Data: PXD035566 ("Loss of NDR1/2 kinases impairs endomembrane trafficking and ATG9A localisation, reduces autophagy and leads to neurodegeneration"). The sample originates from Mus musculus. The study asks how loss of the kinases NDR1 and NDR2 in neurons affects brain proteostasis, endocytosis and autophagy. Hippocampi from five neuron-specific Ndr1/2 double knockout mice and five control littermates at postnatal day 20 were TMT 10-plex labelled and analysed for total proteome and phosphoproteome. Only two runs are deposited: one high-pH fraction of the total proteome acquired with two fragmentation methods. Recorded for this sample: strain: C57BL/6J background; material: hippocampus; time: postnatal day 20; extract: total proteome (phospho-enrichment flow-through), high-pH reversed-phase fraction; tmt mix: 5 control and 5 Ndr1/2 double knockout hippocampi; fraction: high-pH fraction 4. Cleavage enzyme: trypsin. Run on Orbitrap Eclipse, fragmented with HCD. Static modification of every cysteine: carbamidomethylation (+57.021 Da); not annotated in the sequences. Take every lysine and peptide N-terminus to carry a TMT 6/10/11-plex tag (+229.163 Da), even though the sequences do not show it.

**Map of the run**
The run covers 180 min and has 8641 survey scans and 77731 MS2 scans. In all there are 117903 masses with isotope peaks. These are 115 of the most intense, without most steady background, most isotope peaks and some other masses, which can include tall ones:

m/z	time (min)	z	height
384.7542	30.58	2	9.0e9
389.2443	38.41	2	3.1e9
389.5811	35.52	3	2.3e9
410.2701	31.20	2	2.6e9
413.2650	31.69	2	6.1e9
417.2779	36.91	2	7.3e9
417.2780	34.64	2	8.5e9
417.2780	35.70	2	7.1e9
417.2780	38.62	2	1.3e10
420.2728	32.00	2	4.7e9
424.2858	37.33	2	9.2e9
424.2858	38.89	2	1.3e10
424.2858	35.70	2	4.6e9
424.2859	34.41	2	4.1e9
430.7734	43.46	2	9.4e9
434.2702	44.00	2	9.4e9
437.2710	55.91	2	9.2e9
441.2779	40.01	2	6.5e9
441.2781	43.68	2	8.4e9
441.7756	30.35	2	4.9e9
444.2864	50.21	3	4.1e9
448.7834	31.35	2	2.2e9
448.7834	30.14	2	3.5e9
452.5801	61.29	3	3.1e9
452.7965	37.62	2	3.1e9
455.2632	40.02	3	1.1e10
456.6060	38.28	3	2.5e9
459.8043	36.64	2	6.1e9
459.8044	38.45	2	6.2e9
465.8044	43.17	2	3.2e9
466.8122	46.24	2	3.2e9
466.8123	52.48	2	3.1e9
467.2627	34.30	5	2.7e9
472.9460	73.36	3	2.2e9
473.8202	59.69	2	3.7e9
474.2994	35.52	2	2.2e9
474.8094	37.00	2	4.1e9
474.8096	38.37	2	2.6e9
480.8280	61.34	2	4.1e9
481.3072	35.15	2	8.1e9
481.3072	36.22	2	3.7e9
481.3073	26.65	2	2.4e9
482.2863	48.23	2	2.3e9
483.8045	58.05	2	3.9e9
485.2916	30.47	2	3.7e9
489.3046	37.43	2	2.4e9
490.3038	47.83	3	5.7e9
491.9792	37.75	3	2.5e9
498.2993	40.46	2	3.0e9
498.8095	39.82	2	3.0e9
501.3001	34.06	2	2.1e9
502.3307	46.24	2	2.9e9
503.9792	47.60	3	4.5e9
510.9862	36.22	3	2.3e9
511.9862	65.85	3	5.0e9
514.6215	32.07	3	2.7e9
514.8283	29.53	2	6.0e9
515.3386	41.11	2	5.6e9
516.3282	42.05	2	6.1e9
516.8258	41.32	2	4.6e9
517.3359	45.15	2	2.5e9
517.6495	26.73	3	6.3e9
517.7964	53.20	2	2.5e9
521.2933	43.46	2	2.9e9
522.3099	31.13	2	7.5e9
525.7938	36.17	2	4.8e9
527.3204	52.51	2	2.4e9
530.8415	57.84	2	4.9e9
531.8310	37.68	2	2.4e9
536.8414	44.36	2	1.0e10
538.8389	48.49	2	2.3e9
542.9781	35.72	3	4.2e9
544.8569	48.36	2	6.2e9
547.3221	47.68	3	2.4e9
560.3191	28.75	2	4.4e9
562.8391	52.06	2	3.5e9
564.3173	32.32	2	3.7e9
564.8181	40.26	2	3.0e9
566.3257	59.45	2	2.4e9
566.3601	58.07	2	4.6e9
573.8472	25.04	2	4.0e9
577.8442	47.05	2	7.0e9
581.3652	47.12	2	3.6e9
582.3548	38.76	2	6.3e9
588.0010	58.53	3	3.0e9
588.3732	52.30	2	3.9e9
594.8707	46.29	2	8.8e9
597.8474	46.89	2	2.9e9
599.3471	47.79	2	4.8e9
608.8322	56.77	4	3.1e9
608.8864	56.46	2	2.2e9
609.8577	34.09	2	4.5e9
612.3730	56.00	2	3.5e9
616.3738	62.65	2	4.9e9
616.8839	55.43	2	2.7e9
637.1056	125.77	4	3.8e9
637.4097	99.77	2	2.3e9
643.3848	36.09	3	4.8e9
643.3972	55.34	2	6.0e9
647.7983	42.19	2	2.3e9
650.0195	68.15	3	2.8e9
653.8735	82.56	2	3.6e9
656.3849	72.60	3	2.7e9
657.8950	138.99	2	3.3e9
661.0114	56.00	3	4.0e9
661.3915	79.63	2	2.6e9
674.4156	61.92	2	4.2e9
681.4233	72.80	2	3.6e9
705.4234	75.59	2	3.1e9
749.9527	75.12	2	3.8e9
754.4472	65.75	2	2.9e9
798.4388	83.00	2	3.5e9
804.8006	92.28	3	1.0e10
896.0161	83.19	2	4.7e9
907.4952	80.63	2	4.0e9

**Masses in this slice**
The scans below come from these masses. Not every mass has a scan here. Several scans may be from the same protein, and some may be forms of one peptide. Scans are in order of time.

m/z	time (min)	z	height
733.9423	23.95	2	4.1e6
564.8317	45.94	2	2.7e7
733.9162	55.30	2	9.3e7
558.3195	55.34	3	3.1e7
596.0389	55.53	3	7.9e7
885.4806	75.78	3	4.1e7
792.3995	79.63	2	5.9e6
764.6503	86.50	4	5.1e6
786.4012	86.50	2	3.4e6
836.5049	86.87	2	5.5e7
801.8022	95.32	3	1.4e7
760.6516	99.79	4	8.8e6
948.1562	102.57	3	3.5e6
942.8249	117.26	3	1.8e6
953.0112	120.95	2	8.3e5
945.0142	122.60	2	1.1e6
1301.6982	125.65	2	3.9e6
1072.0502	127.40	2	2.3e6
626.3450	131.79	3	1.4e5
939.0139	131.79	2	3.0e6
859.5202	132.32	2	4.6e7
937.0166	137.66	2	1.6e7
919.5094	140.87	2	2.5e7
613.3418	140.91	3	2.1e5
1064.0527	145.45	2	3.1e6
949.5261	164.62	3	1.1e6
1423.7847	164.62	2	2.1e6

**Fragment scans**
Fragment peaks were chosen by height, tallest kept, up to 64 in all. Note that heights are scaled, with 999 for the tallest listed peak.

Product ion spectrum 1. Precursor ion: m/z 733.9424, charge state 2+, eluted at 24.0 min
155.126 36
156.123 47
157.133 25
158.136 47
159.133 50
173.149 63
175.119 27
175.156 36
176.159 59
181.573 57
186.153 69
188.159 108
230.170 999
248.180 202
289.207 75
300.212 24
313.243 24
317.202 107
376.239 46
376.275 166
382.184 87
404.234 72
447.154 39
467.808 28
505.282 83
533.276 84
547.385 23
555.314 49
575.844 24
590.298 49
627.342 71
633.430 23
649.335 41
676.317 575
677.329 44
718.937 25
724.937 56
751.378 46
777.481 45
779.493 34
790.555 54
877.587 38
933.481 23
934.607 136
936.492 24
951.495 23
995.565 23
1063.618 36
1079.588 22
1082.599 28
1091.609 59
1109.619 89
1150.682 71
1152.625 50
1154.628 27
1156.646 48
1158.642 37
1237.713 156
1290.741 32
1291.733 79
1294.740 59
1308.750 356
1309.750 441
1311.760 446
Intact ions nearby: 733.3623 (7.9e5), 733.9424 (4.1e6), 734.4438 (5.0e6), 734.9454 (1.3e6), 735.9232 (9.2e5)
Putative IDs:
* SSEGSGKK 0.99
Fragment ions:
230.17,cleaved tag
289.21,a1
317.20,b1
376.24,a2
376.28,y1
404.23,b2
467.81,y5^2
505.28,a3
533.28,b3
575.84,y7^2
590.30,b4
649.34,a5
677.33,b5
724.94,prec-18^2
790.56,y3
877.59,y4
934.61,y5
1063.62,a7
1091.61,b7
1150.68,y7

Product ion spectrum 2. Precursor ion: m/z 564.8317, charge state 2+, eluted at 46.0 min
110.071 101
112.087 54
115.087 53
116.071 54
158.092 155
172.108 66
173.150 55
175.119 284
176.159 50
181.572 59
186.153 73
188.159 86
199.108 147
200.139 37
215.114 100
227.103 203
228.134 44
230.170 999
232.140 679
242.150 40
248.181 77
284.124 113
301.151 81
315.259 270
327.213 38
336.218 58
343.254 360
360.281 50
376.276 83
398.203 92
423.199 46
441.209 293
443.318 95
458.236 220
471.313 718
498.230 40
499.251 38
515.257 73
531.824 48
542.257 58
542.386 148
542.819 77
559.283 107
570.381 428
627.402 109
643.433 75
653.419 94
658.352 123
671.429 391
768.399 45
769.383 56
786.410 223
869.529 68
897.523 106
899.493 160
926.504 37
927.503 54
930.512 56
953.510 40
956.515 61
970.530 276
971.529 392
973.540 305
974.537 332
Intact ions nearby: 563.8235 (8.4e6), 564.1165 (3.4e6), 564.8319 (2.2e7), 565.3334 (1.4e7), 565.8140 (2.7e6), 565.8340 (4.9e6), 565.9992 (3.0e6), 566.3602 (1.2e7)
Putative IDs:
* LQVTPEGR 0.99
Fragment ions:
112.09,imm. R-17
158.09,y1-17
175.12,y1
199.11,internal-TP
200.14,internal-QV-28
215.11,y2-17
227.10,internal-PE
228.13,internal-QV
230.17,cleaved tag
232.14,y2
284.12,internal-PEG
315.26,a1
343.25,b1
441.21,y4-17
443.32,a2
458.24,y4
471.31,b2
542.26,y5-17
542.39,a3
559.28,y5
570.38,b3
643.43,a4
653.42,b4-18
658.35,y6
671.43,b4
768.40,y7-18
769.38,y7-17
786.41,y7
869.53,a6
897.52,b6

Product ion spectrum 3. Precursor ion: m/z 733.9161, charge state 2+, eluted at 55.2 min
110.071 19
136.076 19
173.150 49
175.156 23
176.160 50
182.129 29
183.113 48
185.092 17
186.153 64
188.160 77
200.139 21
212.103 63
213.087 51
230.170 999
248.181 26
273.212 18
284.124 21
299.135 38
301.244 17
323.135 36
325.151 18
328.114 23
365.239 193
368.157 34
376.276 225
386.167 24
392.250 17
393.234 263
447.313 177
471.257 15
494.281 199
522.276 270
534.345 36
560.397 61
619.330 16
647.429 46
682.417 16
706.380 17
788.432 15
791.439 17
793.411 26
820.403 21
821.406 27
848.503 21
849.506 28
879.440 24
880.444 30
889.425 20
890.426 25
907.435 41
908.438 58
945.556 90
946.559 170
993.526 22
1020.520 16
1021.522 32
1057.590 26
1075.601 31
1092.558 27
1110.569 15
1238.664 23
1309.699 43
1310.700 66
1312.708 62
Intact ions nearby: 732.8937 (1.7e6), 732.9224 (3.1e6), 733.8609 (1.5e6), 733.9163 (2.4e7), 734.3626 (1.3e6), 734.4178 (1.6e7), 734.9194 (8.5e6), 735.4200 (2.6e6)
Putative IDs:
* YEPNSSLAK 0.99
Fragment ions:
136.08,imm. Y
212.10,internal-PN
230.17,cleaved tag
299.14,internal-PNS
365.24,a1
376.28,y1
386.17,internal-PNSS
393.23,b1
447.31,y2
494.28,a2
522.28,b2
560.40,y3
619.33,b3
647.43,y4
820.40,b5
848.50,y6
879.44,a6
889.43,b6-18
907.44,b6
945.56,y7
1020.52,b7

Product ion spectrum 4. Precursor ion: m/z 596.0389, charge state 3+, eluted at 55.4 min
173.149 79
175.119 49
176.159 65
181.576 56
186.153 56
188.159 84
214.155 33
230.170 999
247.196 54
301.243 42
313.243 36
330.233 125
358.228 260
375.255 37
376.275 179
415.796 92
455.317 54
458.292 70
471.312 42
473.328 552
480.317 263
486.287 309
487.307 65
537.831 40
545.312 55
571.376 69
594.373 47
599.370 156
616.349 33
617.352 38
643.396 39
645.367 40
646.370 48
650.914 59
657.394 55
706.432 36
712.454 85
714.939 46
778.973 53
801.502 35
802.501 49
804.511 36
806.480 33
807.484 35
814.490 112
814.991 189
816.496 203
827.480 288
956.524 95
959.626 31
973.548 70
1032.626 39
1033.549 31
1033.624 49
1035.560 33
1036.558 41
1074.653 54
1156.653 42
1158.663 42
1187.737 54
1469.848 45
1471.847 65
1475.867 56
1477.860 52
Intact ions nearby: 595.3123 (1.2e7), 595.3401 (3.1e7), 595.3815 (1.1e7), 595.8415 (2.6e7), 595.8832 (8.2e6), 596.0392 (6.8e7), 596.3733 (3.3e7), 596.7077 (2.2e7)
Putative IDs:
* QQILDEKPK 0.99
Fragment ions:
230.17,cleaved tag
330.23,a1
358.23,b1
376.28,y1
415.80,y3^2
455.32,y2-18
458.29,a2
471.31,y4-18^2
473.33,y2
480.32,y4^2
486.29,b2
487.31,internal-EK
537.83,y5^2
571.38,a3
594.37,y6^2
599.37,b3
650.91,y7^2
657.39,b7^2
706.43,y8-17^2
712.45,b4
714.94,y8^2
827.48,b5
956.52,b6
959.63,y4
1074.65,y5
1187.74,y6

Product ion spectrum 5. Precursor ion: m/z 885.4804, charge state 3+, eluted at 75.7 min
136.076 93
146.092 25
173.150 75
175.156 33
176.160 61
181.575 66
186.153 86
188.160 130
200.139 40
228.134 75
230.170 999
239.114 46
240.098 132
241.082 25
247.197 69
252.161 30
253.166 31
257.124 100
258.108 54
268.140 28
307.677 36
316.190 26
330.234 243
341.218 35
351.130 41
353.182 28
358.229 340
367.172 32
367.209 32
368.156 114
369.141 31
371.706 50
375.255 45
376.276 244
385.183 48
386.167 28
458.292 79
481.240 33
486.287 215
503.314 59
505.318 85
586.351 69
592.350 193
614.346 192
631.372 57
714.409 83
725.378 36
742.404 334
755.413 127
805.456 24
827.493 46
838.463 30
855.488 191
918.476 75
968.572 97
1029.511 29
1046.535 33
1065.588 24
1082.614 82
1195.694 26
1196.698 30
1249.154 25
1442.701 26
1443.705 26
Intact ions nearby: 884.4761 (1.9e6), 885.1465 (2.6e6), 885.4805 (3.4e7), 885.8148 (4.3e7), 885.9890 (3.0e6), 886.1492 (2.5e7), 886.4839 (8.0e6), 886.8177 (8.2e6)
Putative IDs:
* QQQQLLNLRQEQYYSEK 0.99
Fragment ions:
136.08,imm. Y
200.14,internal-LN-28
228.13,internal-LN
230.17,cleaved tag
240.10,internal-QE-18
253.17,y2^2
257.12,internal-QQ
258.11,internal-QE
330.23,a1
341.22,internal-LLN
358.23,b1
368.16,internal-QEQ-18
376.28,y1
385.18,internal-QQQ
386.17,internal-QEQ
458.29,a2
486.29,b2
505.32,y2
586.35,a3
592.35,y3
614.35,b3
714.41,a4
725.38,b4-17
742.40,b4
755.41,y4
827.49,a5
838.46,b5-17
855.49,b5
918.48,y5
968.57,b6
1029.51,y6-17
1046.54,y6
1065.59,b7-17
1082.61,b7
1195.69,b8
1196.70,b8 isotope
1442.70,y9-17
1443.71,y9-17 isotope

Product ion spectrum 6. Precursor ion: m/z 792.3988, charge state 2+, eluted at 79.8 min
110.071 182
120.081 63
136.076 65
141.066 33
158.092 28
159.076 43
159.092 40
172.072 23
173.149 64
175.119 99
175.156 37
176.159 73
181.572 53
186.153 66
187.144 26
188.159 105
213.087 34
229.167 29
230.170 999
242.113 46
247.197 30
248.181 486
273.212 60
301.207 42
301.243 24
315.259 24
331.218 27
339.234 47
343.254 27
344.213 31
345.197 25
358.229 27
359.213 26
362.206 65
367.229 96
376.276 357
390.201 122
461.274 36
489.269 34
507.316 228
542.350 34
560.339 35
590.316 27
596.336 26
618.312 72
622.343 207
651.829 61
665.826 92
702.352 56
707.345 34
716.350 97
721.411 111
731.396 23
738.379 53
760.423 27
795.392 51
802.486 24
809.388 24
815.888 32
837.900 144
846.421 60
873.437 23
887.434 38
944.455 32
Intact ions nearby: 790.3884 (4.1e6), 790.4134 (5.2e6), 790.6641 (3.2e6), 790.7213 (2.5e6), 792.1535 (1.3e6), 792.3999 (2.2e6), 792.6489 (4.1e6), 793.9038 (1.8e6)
Putative IDs:
* CVELDCW[+15.9949]K 0.90
Fragment ions:
159.09,imm. W
230.17,cleaved tag
362.21,a1
376.28,y1
390.20,b1
461.27,a2
489.27,b2
560.34,y2-18
590.32,a3
618.31,b3
731.40,b4
738.38,y3
846.42,b5

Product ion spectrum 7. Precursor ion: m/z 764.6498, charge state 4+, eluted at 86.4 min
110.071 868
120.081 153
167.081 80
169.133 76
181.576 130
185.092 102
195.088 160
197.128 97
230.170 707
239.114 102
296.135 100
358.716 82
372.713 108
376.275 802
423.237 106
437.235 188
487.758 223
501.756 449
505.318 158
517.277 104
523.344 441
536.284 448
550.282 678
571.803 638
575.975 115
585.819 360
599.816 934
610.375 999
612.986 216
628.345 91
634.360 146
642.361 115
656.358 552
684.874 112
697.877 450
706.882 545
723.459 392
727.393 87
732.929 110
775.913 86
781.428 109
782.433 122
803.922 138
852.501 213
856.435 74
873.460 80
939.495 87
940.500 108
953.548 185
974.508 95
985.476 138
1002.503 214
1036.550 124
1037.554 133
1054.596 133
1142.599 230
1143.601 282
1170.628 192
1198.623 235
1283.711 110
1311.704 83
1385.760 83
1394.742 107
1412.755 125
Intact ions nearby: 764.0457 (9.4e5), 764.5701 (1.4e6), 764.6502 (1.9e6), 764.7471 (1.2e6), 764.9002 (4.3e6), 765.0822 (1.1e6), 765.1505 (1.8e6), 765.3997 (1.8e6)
Putative IDs:
* GRTAEEEPVITHGFTM[+15.9949]TTEISFK 0.99
Fragment ions:
110.07,imm. H
120.08,imm. F
169.13,internal-PV-28
195.09,internal-HG
197.13,internal-PV
230.17,cleaved tag
239.11,internal-TH
296.14,internal-THG
372.71,b5^2
376.28,y1
437.24,b6^2
501.76,b7^2
517.28,b12^3
523.34,y2
536.28,b13^3
550.28,b8^2
599.82,b9^2
610.38,y3
656.36,b10^2
697.88,b11-18^2
706.88,b11^2
723.46,y4
727.39,b5-17
803.92,b13^2
852.50,y5
856.44,b6-17
873.46,b6
953.55,y6
974.51,a7
985.48,b7-17
1002.50,b7
1054.60,y7
1170.63,a9
1198.62,b9
1283.71,a10
1311.70,b10
1394.74,b11-18
1412.76,b11

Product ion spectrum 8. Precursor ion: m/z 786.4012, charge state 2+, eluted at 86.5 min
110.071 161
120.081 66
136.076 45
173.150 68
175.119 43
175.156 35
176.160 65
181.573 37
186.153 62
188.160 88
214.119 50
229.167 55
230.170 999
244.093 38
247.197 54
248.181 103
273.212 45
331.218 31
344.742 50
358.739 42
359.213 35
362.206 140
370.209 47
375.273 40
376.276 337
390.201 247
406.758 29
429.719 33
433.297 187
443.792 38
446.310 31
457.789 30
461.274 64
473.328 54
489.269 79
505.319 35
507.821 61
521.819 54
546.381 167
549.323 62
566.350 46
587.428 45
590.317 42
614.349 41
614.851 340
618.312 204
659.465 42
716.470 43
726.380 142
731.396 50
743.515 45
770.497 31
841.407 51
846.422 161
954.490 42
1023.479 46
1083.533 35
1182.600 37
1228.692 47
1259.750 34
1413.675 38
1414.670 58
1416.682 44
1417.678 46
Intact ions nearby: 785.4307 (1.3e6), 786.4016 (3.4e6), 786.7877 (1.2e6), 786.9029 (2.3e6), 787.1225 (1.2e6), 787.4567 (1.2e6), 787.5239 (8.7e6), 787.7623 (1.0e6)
Against scan 6, this peptide measures about 12.00 Da lighter. Shared peaks include that scan's b1, b2, b3, b4, b5 and y1. Shifted by that mass: scan 6's y3 to 726.38.
Putative IDs:
* CVELDCW[+3.9949]K 0.90
Fragment ions:
230.17,cleaved tag
362.21,a1
376.28,y1
390.20,b1
461.27,a2
489.27,b2
549.32,y2-17
566.35,y2
590.32,a3
618.31,b3
726.38,y3
731.40,b4
841.41,y4
846.42,b5
954.49,y5
1083.53,y6
1182.60,y7

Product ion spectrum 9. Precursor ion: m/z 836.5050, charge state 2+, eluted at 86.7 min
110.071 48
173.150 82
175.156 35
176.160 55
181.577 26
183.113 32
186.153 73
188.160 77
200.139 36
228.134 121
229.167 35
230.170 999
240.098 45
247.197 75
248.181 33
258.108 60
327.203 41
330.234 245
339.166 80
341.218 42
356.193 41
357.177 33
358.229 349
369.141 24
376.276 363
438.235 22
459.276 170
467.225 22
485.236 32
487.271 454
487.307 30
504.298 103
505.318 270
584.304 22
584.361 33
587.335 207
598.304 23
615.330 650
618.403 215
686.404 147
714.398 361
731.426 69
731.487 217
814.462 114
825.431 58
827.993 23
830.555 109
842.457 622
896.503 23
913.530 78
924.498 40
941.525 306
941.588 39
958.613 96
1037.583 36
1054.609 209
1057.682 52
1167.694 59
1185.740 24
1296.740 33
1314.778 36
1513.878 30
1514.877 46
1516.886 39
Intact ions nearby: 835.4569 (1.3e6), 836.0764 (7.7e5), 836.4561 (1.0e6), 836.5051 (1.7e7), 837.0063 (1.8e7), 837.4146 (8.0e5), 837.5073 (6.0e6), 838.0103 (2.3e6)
Putative IDs:
* QEQVQVLIEK 0.99
Fragment ions:
200.14,internal-QV-28
228.13,internal-QV
230.17,cleaved tag
240.10,internal-EQ-18
258.11,internal-EQ
327.20,internal-VQV
330.23,a1
339.17,internal-EQV-18
341.22,internal-QVL
356.19,internal-QVQ
357.18,internal-EQV
358.23,b1
376.28,y1
459.28,a2
485.24,internal-EQVQ
487.27,b2
487.31,y2-18
505.32,y2
587.34,a3
598.30,b3-17
615.33,b3
618.40,y3
686.40,a4
714.40,b4
731.49,y4
814.46,a5
825.43,b5-17
827.99,prec-17^2
830.56,y5
842.46,b5
913.53,a6
924.50,b6-17
941.53,b6
941.59,y6-17
958.61,y6
1037.58,b7-17
1054.61,b7
1057.68,y7
1167.69,b8
1185.74,y8
1296.74,b9
1314.78,y9

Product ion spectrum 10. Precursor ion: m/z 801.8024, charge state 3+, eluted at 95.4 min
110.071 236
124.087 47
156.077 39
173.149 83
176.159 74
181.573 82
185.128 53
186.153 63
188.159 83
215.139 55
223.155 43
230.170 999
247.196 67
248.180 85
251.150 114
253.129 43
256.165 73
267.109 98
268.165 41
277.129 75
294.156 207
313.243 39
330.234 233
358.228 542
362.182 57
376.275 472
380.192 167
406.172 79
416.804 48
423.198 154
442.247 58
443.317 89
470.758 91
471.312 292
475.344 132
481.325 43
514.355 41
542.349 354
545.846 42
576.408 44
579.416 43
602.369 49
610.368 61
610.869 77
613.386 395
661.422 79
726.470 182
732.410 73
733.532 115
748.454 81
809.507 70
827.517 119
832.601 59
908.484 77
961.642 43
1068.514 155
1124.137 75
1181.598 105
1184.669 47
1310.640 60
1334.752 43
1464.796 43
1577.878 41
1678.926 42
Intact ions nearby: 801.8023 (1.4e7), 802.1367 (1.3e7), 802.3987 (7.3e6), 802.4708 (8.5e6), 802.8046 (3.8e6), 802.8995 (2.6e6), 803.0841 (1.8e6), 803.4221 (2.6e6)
Putative IDs:
* QLAALTLEDEEEVKK 0.99
Fragment ions:
185.13,internal-LA
215.14,internal-LT
230.17,cleaved tag
256.17,internal-LAA
330.23,a1
358.23,b1
376.28,y1
416.80,y3^2
443.32,a2
471.31,b2
481.33,y4^2
514.36,a3
542.35,b3
545.85,y5^2
610.37,y6^2
610.87,y6^2 isotope
613.39,b4
726.47,b5
733.53,y2
809.51,b6-18
827.52,b6
832.60,y3
961.64,y4
1184.67,b9
1334.75,y7

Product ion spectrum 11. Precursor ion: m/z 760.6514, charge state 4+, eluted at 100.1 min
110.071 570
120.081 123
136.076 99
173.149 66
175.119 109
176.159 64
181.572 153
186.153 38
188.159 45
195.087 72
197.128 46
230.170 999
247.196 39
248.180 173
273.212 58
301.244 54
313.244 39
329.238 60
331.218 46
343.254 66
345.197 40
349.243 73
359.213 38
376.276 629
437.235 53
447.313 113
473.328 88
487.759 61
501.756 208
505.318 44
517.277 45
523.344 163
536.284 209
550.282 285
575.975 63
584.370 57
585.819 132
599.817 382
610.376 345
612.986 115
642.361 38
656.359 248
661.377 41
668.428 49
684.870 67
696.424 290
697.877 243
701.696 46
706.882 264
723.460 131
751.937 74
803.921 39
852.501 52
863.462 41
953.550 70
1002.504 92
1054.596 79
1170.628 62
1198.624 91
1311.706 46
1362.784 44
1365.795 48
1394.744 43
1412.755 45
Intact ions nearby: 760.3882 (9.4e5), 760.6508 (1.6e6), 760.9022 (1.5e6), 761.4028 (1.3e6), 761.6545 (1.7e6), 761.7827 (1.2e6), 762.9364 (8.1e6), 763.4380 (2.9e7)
Relative to scan 7, this peptide measures about 15.99 Da lighter. Shared peaks include scan 7's b13^3, y1, y2, y3, y4, y5, y6 and y7.
Putative IDs:
* GRTAEEEPVITHGFTMTTEISFK 0.99
Fragment ions:
110.07,imm. H
120.08,imm. F
195.09,internal-HG
197.13,internal-PV
230.17,cleaved tag
376.28,y1
437.24,b6^2
501.76,b7^2
517.28,b12^3
523.34,y2
536.28,b13^3
550.28,b8^2
599.82,b9^2
610.38,y3
656.36,b10^2
697.88,b11-18^2
706.88,b11^2
723.46,y4
803.92,b13^2
852.50,y5
953.55,y6
1002.50,b7
1054.60,y7
1170.63,a9
1198.62,b9
1311.71,b10
1394.74,b11-18
1412.76,b11

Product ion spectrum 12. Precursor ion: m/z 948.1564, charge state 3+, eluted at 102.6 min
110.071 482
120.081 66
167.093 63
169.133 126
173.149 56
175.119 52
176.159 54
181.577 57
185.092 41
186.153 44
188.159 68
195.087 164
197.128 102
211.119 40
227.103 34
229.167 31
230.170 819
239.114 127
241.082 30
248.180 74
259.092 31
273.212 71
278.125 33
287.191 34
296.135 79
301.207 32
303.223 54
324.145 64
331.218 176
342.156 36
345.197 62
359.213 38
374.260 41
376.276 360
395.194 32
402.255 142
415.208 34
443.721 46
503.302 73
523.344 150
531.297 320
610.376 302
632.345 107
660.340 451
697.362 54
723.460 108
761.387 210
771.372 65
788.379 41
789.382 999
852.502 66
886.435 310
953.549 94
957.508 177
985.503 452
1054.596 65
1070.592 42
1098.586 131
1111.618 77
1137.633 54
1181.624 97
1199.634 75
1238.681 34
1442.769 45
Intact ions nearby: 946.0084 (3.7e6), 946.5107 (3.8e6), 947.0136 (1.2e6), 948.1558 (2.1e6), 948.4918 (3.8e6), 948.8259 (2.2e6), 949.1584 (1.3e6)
Relative to scan 7, the neutral mass is about 213.12 Da lighter. Shared peaks include that scan's y1, y2, y3, y4, y5, y6 and y7. Moved by the same mass: that scan's b6 to 660.34 (b4 here), b7 to 789.38 (b5 here), b9 to 985.50 (b7 here), b10 to 1098.59 (b8 here), b11 to 1199.63 (b9 here).
Putative IDs:
* TAEEEPVITHGFTM[+15.9949]TTEISFK 0.99
Fragment ions:
110.07,imm. H
120.08,imm. F
167.09,internal-HG-28
169.13,internal-PV-28
195.09,internal-HG
197.13,internal-PV
211.12,internal-TH-28
227.10,internal-EP
230.17,cleaved tag
239.11,internal-TH
241.08,internal-EE-18
259.09,internal-EE
278.13,internal-THG-18
296.14,internal-THG
303.22,a1
331.22,b1
342.16,internal-HGF
374.26,a2
376.28,y1
402.26,b2
503.30,a3
523.34,y2
531.30,b3
610.38,y3
632.35,a4
660.34,b4
697.36,b11^2
723.46,y4
761.39,a5
771.37,b5-18
789.38,b5
852.50,y5
886.44,b6
953.55,y6
957.51,a7
985.50,b7
1054.60,y7
1070.59,a8
1098.59,b8
1137.63,y8-64
1181.62,b9-18
1199.63,b9
1238.68,y9-64
1442.77,y11-64

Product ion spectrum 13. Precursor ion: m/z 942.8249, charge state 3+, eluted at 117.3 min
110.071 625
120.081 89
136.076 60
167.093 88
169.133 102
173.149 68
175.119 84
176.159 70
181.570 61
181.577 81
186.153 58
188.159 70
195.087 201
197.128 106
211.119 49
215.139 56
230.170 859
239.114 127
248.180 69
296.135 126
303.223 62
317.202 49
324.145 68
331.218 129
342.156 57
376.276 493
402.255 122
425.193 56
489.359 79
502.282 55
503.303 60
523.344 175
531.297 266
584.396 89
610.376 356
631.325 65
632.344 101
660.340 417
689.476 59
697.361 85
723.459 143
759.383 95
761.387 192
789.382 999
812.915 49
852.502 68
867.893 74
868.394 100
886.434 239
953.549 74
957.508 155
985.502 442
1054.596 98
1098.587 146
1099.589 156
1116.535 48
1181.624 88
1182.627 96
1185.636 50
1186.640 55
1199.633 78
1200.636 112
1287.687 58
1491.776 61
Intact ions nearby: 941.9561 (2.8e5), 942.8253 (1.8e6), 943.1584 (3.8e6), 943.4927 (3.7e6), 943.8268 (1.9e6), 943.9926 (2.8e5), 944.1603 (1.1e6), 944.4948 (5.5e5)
Against scan 12, this peptide measures about 15.99 Da lighter. Recurring here: scan 12's b11^2, y1, y2, y3, y4, y5, y6 and y7.
Putative IDs:
* TAEEEPVITHGFTMTTEISFK 0.99
Fragment ions:
110.07,imm. H
120.08,imm. F
167.09,internal-HG-28
169.13,internal-PV-28
195.09,internal-HG
197.13,internal-PV
211.12,internal-TH-28
215.14,internal-IT
230.17,cleaved tag
239.11,internal-TH
296.14,internal-THG
303.22,a1
331.22,b1
342.16,internal-HGF
376.28,y1
402.26,b2
503.30,a3
523.34,y2
531.30,b3
610.38,y3
632.34,a4
660.34,b4
697.36,b11^2
723.46,y4
761.39,a5
789.38,b5
852.50,y5
886.43,b6
953.55,y6
957.51,a7
985.50,b7
1054.60,y7
1098.59,b8
1099.59,b8 isotope
1181.62,b9-18
1182.63,b9-18 isotope
1185.64,y8
1186.64,y8 isotope
1199.63,b9
1200.64,b9 isotope
Further peaks fit a co-eluting peptide: SGQEQIEDRDTMDFSGLSLIK [z=3] - y2 489.36, b3 502.28, b4 631.33, y4 689.48, b5 759.38, b8 1116.54

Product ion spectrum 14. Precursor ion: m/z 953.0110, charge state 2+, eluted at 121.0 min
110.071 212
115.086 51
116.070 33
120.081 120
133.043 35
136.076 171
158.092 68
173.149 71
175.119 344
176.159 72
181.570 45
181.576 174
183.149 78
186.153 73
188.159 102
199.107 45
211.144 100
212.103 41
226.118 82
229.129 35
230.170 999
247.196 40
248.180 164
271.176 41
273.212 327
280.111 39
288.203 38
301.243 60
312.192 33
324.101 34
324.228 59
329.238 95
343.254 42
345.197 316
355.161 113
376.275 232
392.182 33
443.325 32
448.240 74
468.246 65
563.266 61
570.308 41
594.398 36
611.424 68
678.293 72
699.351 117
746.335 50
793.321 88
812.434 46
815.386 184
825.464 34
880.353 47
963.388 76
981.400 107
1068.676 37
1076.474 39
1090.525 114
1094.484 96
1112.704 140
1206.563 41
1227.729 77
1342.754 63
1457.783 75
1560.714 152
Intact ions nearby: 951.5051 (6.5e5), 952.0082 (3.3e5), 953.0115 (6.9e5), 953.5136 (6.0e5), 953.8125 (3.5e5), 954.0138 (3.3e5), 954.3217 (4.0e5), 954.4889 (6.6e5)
Putative IDs:
* W[+31.9898]DDDSTIVTPIILR 0.90
Fragment ions:
158.09,y1-17
175.12,y1
230.17,cleaved tag
271.18,y2-17
288.20,y2
312.19,internal-TPI
324.23,internal-PII
448.24,b1
563.27,b2
594.40,y5-17
611.42,y5
678.29,b3
793.32,b4
880.35,b5
963.39,b6-18
981.40,b6
1076.47,b7-18
1094.48,b7
1112.70,y10
1227.73,y11
1342.75,y12
1457.78,y13

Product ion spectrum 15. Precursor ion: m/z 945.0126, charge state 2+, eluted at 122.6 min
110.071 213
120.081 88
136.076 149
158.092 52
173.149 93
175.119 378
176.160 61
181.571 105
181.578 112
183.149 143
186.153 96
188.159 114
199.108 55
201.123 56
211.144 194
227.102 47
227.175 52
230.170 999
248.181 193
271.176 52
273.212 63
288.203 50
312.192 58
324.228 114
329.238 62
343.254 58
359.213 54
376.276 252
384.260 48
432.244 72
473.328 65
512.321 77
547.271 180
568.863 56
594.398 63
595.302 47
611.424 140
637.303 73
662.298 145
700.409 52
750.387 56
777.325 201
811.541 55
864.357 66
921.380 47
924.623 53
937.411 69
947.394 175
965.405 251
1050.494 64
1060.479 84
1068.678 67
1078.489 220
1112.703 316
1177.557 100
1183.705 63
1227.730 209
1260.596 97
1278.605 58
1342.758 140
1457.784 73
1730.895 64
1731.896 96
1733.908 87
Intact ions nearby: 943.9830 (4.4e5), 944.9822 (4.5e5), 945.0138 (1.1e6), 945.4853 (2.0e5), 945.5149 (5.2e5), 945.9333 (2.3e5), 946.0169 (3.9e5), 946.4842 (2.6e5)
Relative to scan 14, this peptide measures about 16.00 Da lighter. Shared peaks include scan 14's y1, y2, y5, y10, y11, y12 and y13. Moved by the same mass: that scan's b1 to 432.24, b2 to 547.27, b3 to 662.30, b4 to 777.33, b5 to 864.36.
Putative IDs:
* W[+15.9949]DDDSTIVTPIILR 0.90
Fragment ions:
158.09,y1-17
175.12,y1
183.15,internal-PI-28
199.11,internal-TP
201.12,internal-VT
211.14,internal-PI
227.18,internal-II
230.17,cleaved tag
271.18,y2-17
288.20,y2
312.19,internal-TPI
324.23,internal-PII
384.26,y3-17
432.24,b1
547.27,b2
594.40,y5-17
611.42,y5
662.30,b3
777.33,b4
811.54,y7
864.36,b5
924.62,y8
937.41,a6
947.39,b6-18
965.41,b6
1050.49,a7
1060.48,b7-18
1078.49,b7
1112.70,y10
1177.56,b8
1227.73,y11
1260.60,b9-18
1278.61,b9
1342.76,y12
1457.78,y13

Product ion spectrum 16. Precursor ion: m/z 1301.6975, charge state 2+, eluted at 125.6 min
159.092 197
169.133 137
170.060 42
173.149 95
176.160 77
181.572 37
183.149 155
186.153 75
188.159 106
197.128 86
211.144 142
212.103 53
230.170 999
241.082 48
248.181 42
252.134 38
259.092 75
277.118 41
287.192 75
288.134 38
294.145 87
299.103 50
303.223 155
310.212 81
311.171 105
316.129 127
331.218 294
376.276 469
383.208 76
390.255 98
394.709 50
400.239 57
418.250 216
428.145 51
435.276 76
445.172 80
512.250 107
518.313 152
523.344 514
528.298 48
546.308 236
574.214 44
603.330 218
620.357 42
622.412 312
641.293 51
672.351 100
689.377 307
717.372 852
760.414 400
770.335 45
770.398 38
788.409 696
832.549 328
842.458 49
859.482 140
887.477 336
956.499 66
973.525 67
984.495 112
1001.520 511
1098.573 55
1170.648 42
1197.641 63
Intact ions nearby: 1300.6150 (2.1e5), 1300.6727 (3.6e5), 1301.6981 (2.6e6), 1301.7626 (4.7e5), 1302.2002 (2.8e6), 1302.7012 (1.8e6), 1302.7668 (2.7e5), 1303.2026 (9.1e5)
Putative IDs:
* TSQGNAVNPVWEEEPIVFK 0.99
Fragment ions:
159.09,imm. W
169.13,internal-PV-28
183.15,internal-PI-28
197.13,internal-PV
211.14,internal-PI
212.10,internal-NP
230.17,cleaved tag
241.08,internal-EE-18
259.09,internal-EE
288.13,internal-WE-28
303.22,a1
310.21,internal-PIV
311.17,internal-VNP
316.13,internal-WE
331.22,b1
376.28,y1
383.21,internal-PVW
390.26,a2
400.24,b2-18
418.25,b2
445.17,internal-WEE
512.25,internal-PVWE
518.31,a3
523.34,y2
528.30,b3-18
546.31,b3
574.21,internal-WEEE
603.33,b4
622.41,y3
641.29,internal-PVWEE
689.38,a5
717.37,b5
760.41,a6
770.34,internal-PVWEEE
770.40,b6-18
788.41,b6
832.55,y5
859.48,a7
887.48,b7
973.53,a8
984.50,b8-17
1001.52,b8
1098.57,b9
1197.64,b10

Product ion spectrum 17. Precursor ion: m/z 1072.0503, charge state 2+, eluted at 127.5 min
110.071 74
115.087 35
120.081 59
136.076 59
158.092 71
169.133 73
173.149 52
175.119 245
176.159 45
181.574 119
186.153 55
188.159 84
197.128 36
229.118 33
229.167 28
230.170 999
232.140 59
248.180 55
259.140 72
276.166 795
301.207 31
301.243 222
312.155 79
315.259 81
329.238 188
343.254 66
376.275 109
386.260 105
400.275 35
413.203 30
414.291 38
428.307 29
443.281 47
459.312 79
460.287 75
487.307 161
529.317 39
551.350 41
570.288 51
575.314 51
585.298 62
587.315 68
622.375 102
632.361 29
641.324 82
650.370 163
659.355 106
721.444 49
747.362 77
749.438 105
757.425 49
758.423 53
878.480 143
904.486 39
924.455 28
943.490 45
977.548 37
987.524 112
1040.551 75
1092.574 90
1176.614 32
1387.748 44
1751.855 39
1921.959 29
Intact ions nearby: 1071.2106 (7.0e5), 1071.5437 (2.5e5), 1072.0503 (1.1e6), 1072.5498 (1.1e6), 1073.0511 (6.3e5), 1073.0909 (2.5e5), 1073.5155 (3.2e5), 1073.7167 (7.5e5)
Putative IDs:
* VGTYVEVDM[+15.9949]FGLPVDTR 0.99
Fragment ions:
120.08,imm. F
136.08,imm. Y
158.09,y1-17
169.13,internal-PV-28
175.12,y1
197.13,internal-PV
229.12,internal-VE
230.17,cleaved tag
259.14,y2-17
276.17,y2
301.24,a1
312.16,internal-PVD
329.24,b1
386.26,b2
413.20,internal-PVDT
459.31,a3
487.31,b3
570.29,y5-17
587.32,y5
622.38,a4
632.36,b4-18
650.37,b4
721.44,a5
747.36,y13^2
749.44,b5
757.43,y7
878.48,b6
904.49,y8
977.55,b7
987.52,y9-64
1092.57,b8

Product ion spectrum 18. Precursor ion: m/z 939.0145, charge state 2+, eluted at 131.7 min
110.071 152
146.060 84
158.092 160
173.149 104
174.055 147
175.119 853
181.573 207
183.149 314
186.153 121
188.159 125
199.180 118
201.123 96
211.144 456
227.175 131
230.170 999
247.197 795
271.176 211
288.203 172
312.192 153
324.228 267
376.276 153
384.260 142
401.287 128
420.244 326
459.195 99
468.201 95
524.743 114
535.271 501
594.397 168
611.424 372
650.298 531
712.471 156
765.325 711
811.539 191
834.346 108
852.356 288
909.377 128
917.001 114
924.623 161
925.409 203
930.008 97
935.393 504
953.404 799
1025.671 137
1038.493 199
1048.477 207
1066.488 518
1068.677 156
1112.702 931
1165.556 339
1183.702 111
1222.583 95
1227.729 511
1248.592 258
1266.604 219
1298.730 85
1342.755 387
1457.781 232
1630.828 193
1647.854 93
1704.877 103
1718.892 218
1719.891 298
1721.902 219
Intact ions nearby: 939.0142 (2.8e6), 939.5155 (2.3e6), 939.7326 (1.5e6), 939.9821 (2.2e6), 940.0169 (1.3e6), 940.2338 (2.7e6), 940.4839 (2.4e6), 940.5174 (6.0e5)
Against scan 15, the neutral mass is about 12.00 Da lighter. Recurring here: that scan's y2, y5, y7, y8, y10, y11, y12 and y13. Moved by the same mass: scan 15's b1 to 420.24, b2 to 535.27, b3 to 650.30, b4 to 765.33, b5 to 852.36.
Putative IDs:
* W[+3.9949]DDDSTIVTPIILR 0.90
Fragment ions:
158.09,y1-17
175.12,y1
183.15,internal-PI-28
199.18,internal-II-28
201.12,internal-VT
211.14,internal-PI
227.18,internal-II
230.17,cleaved tag
271.18,y2-17
288.20,y2
312.19,internal-TPI
324.23,internal-PII
384.26,y3-17
401.29,y3
420.24,b1
535.27,b2
594.40,y5-17
611.42,y5
650.30,b3
712.47,y6
765.33,b4
811.54,y7
834.35,b5-18
852.36,b5
924.62,y8
925.41,a6
930.01,prec-18^2
935.39,b6-18
953.40,b6
1025.67,y9
1038.49,a7
1048.48,b7-18
1066.49,b7
1112.70,y10
1165.56,b8
1227.73,y11
1248.59,b9-18
1266.60,b9
1342.76,y12
1457.78,y13

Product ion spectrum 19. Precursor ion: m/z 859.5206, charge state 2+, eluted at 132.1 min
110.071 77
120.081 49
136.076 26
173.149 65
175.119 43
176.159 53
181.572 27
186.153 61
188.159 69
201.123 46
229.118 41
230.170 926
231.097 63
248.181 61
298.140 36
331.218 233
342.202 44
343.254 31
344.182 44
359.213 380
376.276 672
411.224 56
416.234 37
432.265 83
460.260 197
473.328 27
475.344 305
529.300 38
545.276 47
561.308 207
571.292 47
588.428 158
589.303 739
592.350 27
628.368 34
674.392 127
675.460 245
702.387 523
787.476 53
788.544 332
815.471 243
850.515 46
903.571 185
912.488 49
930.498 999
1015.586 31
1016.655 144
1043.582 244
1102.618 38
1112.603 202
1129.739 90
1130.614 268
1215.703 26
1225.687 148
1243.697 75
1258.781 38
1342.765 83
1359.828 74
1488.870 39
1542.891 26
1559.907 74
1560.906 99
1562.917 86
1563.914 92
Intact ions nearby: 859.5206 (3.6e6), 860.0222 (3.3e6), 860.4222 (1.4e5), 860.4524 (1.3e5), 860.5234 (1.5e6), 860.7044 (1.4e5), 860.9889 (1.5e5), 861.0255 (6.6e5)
Putative IDs:
* ETELLDLSLVK 0.99
Fragment ions:
201.12,internal-LS
229.12,internal-LD
230.17,cleaved tag
231.10,internal-TE
331.22,a1
342.20,internal-LLD
344.18,internal-TEL
359.21,b1
376.28,y1
432.27,a2
460.26,b2
475.34,y2
561.31,a3
571.29,b3-18
588.43,y3
589.30,b3
674.39,a4
675.46,y4
702.39,b4
787.48,a5
788.54,y5
815.47,b5
850.52,prec-18^2
903.57,y6
912.49,b6-18
930.50,b6
1015.59,a7
1016.66,y7
1043.58,b7
1102.62,a8
1112.60,b8-18
1129.74,y8
1130.61,b8
1215.70,a9
1225.69,b9-18
1243.70,b9
1258.78,y9
1342.77,b10
1359.83,y10

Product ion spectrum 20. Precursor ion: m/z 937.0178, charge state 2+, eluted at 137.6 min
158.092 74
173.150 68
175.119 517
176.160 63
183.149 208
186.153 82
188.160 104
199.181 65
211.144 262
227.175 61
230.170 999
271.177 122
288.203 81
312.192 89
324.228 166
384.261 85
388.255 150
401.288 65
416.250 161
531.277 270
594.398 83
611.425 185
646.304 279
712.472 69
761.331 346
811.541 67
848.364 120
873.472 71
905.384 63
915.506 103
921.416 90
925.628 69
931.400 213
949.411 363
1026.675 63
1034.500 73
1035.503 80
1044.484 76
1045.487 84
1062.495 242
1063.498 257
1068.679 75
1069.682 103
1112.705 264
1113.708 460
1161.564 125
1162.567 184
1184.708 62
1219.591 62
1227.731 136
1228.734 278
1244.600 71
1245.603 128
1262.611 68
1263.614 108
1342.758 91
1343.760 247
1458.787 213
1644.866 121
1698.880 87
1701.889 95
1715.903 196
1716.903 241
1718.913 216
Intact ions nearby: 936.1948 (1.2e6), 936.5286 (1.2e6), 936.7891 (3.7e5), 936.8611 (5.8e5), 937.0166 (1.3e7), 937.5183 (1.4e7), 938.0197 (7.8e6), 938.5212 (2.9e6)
Compared with scan 18, this peptide measures about 3.99 Da lighter. The peaks in common include scan 18's y2, y3, y5, y6, y7, y10, y11 and y12. Moved by the same mass: that scan's b1 to 416.25, b2 to 531.28, b3 to 646.30, b4 to 761.33, b5 to 848.36.
Putative IDs:
* WDDDSTIVTPIILR 0.99
Fragment ions:
158.09,y1-17
175.12,y1
183.15,internal-PI-28
199.18,internal-II-28
211.14,internal-PI
227.18,internal-II
230.17,cleaved tag
271.18,y2-17
288.20,y2
312.19,internal-TPI
324.23,internal-PII
384.26,y3-17
388.26,a1
401.29,y3
416.25,b1
531.28,b2
594.40,y5-17
611.43,y5
646.30,b3
712.47,y6
761.33,b4
811.54,y7
848.36,b5
921.42,a6
931.40,b6-18
949.41,b6
1034.50,a7
1035.50,a7 isotope
1044.48,b7-18
1045.49,b7-18 isotope
1062.50,b7
1063.50,b7 isotope
1112.71,y10
1161.56,b8
1227.73,y11
1244.60,b9-18
1262.61,b9
1342.76,y12

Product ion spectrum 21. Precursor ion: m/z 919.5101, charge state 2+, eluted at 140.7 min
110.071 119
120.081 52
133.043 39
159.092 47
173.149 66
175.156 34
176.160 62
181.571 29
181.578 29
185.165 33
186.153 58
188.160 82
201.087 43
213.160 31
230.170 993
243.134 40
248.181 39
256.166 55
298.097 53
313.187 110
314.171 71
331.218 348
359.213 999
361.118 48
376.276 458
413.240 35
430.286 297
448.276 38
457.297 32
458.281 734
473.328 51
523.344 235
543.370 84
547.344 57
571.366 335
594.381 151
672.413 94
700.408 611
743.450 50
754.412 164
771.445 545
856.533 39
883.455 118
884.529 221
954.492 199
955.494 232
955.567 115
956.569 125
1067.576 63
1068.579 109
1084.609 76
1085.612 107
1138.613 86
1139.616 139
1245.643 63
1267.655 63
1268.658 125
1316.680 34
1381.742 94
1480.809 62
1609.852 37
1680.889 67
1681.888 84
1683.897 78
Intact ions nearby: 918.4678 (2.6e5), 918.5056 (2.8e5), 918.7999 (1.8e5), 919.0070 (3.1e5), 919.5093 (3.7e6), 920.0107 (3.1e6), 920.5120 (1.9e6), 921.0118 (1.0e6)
Putative IDs:
* EVIEAIAECAFK 0.99
Fragment ions:
120.08,imm. F
133.04,imm. C(cam)
185.17,internal-VI-28
201.09,internal-EA
213.16,internal-VI
230.17,cleaved tag
243.13,internal-IE
256.17,internal-AIA
314.17,internal-IEA
331.22,a1
359.21,b1
361.12,internal-AEC
376.28,y1
413.24,internal-VIEA
430.29,a2
458.28,b2
523.34,y2
543.37,a3
571.37,b3
594.38,y3
672.41,a4
700.41,b4
743.45,a5
754.41,y4
771.45,b5
856.53,a6
883.46,y5
884.53,b6
954.49,y6
955.49,y6 isotope
955.57,b7
956.57,b7 isotope
1067.58,y7
1084.61,b8
1138.61,y8
1267.66,y9

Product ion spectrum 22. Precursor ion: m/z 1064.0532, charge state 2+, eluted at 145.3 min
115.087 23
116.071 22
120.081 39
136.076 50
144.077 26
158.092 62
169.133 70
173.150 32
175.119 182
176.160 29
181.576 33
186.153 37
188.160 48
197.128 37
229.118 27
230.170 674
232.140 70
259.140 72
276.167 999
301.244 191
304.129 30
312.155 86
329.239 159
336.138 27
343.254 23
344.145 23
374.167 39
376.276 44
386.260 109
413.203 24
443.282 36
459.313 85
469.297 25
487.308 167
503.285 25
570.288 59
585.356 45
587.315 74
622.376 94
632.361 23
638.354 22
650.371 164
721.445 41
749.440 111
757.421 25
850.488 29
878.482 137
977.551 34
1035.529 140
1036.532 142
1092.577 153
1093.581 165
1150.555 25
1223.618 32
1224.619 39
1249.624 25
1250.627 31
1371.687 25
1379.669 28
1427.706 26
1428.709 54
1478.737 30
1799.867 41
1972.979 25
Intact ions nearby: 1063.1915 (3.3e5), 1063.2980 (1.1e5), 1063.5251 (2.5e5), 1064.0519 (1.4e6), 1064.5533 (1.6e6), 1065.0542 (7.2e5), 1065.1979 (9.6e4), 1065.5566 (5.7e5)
Relative to scan 17, this peptide measures about 15.99 Da lighter. Recurring here: that scan's b5, b6, b7, b8, y1, y2, y5 and y7.
Putative IDs:
* VGTYVEVDMFGLPVDTR 0.99
Fragment ions:
120.08,imm. F
136.08,imm. Y
158.09,y1-17
169.13,internal-PV-28
175.12,y1
197.13,internal-PV
229.12,internal-VE
230.17,cleaved tag
259.14,y2-17
276.17,y2
301.24,a1
312.16,internal-PVD
329.24,b1
336.14,internal-MFG
344.15,internal-EVD
374.17,y3-17
386.26,b2
413.20,internal-PVDT
459.31,a3
469.30,b3-18
487.31,b3
570.29,y5-17
587.32,y5
622.38,a4
632.36,b4-18
650.37,b4
721.45,a5
749.44,b5
757.42,y7
850.49,a6
878.48,b6
977.55,b7
1035.53,y9
1036.53,y9 isotope
1092.58,b8
1093.58,b8 isotope
1150.56,y10
1223.62,b9
1224.62,b9 isotope
1249.62,y11
1250.63,y11 isotope
1427.71,b11

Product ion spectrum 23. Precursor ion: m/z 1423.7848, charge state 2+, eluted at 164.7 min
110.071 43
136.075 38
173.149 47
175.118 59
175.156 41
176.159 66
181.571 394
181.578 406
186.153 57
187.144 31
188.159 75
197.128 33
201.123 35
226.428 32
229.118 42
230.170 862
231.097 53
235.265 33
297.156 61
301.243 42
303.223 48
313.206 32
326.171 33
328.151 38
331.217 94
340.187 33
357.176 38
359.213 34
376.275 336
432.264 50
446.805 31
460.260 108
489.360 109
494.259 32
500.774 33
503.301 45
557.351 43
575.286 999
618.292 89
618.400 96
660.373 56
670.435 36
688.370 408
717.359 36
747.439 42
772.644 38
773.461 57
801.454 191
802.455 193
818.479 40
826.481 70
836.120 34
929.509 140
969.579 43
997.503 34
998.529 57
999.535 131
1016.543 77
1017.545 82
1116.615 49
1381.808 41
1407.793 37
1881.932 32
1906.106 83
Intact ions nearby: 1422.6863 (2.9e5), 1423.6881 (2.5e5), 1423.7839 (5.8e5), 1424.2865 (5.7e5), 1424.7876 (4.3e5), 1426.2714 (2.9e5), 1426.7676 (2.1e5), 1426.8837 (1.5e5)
Putative IDs:
* TEDLIQSVLTEVEAQTIEELK 0.99
Fragment ions:
201.12,internal-DL-28
229.12,internal-DL
230.17,cleaved tag
231.10,internal-TE
303.22,a1
331.22,b1
376.28,y1
432.26,a2
460.26,b2
489.36,y2
575.29,b3
618.40,y3
660.37,a4
688.37,b4
747.44,y4
773.46,a5
801.45,b5
802.46,b5 isotope
929.51,b6
998.53,b7-18
1016.54,b7
1017.55,b7 isotope

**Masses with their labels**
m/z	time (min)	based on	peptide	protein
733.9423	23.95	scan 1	SSEGSGKK	Plcb1
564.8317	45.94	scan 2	LQVTPEGR	Plcb1
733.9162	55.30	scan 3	YEPNSSLAK	Plcb1
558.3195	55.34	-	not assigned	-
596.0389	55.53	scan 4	QQILDEKPK	Plcb1
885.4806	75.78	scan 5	QQQQLLNLRQEQYYSEK	Plcb1
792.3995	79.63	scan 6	CVELDCW[+15.9949]K	Plcb1 (or a close relative)
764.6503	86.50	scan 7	GRTAEEEPVITHGFTM[+15.9949]TTEISFK	Plcb1
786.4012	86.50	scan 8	CVELDCW[+3.9949]K	Plcb1 (or a close relative)
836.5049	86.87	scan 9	QEQVQVLIEK	Plcb1
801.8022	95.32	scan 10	QLAALTLEDEEEVKK	Plcb1
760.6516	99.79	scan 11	GRTAEEEPVITHGFTMTTEISFK	Plcb1
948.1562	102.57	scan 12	TAEEEPVITHGFTM[+15.9949]TTEISFK	Plcb1
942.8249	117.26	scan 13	TAEEEPVITHGFTMTTEISFK	Plcb1
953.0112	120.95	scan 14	W[+31.9898]DDDSTIVTPIILR	Plcb1
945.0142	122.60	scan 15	W[+15.9949]DDDSTIVTPIILR	Plcb1
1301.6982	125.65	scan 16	TSQGNAVNPVWEEEPIVFK	Plcb1
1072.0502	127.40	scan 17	VGTYVEVDM[+15.9949]FGLPVDTR	Plcb1
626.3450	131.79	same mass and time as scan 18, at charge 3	W[+3.9949]DDDSTIVTPIILR	Plcb1
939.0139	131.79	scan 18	W[+3.9949]DDDSTIVTPIILR	Plcb1
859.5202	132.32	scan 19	ETELLDLSLVK	Plcb1
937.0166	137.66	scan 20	WDDDSTIVTPIILR	Plcb1
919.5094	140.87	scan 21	EVIEAIAECAFK	Plcb1
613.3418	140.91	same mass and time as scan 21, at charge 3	EVIEAIAECAFK	Plcb1
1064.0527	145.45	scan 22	VGTYVEVDMFGLPVDTR	Plcb1
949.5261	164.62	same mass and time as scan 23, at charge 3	TEDLIQSVLTEVEAQTIEELK	Plcb1
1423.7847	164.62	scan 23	TEDLIQSVLTEVEAQTIEELK	Plcb1

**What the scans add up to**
- Scans 1, 2, 3, 4, 5, 6, 7, 8, 9, 10, 11, 12, 13, 14, 15, 16, 17, 18, 19, 20, 21, 22 and 23: 16 peptides of 1-phosphatidylinositol 4,5-bisphosphate phosphodiesterase beta-1 (Plcb1, Q9Z1B3). These scans cover residues 31-44, 60-70, 161-168, 268-286, 359-401, 473-480, 693-709, 717-735, 826-840, 894-914, 1012-1028 and 1133-1141 of its 1216 residues. 1 of the peptides could also come from a close relative.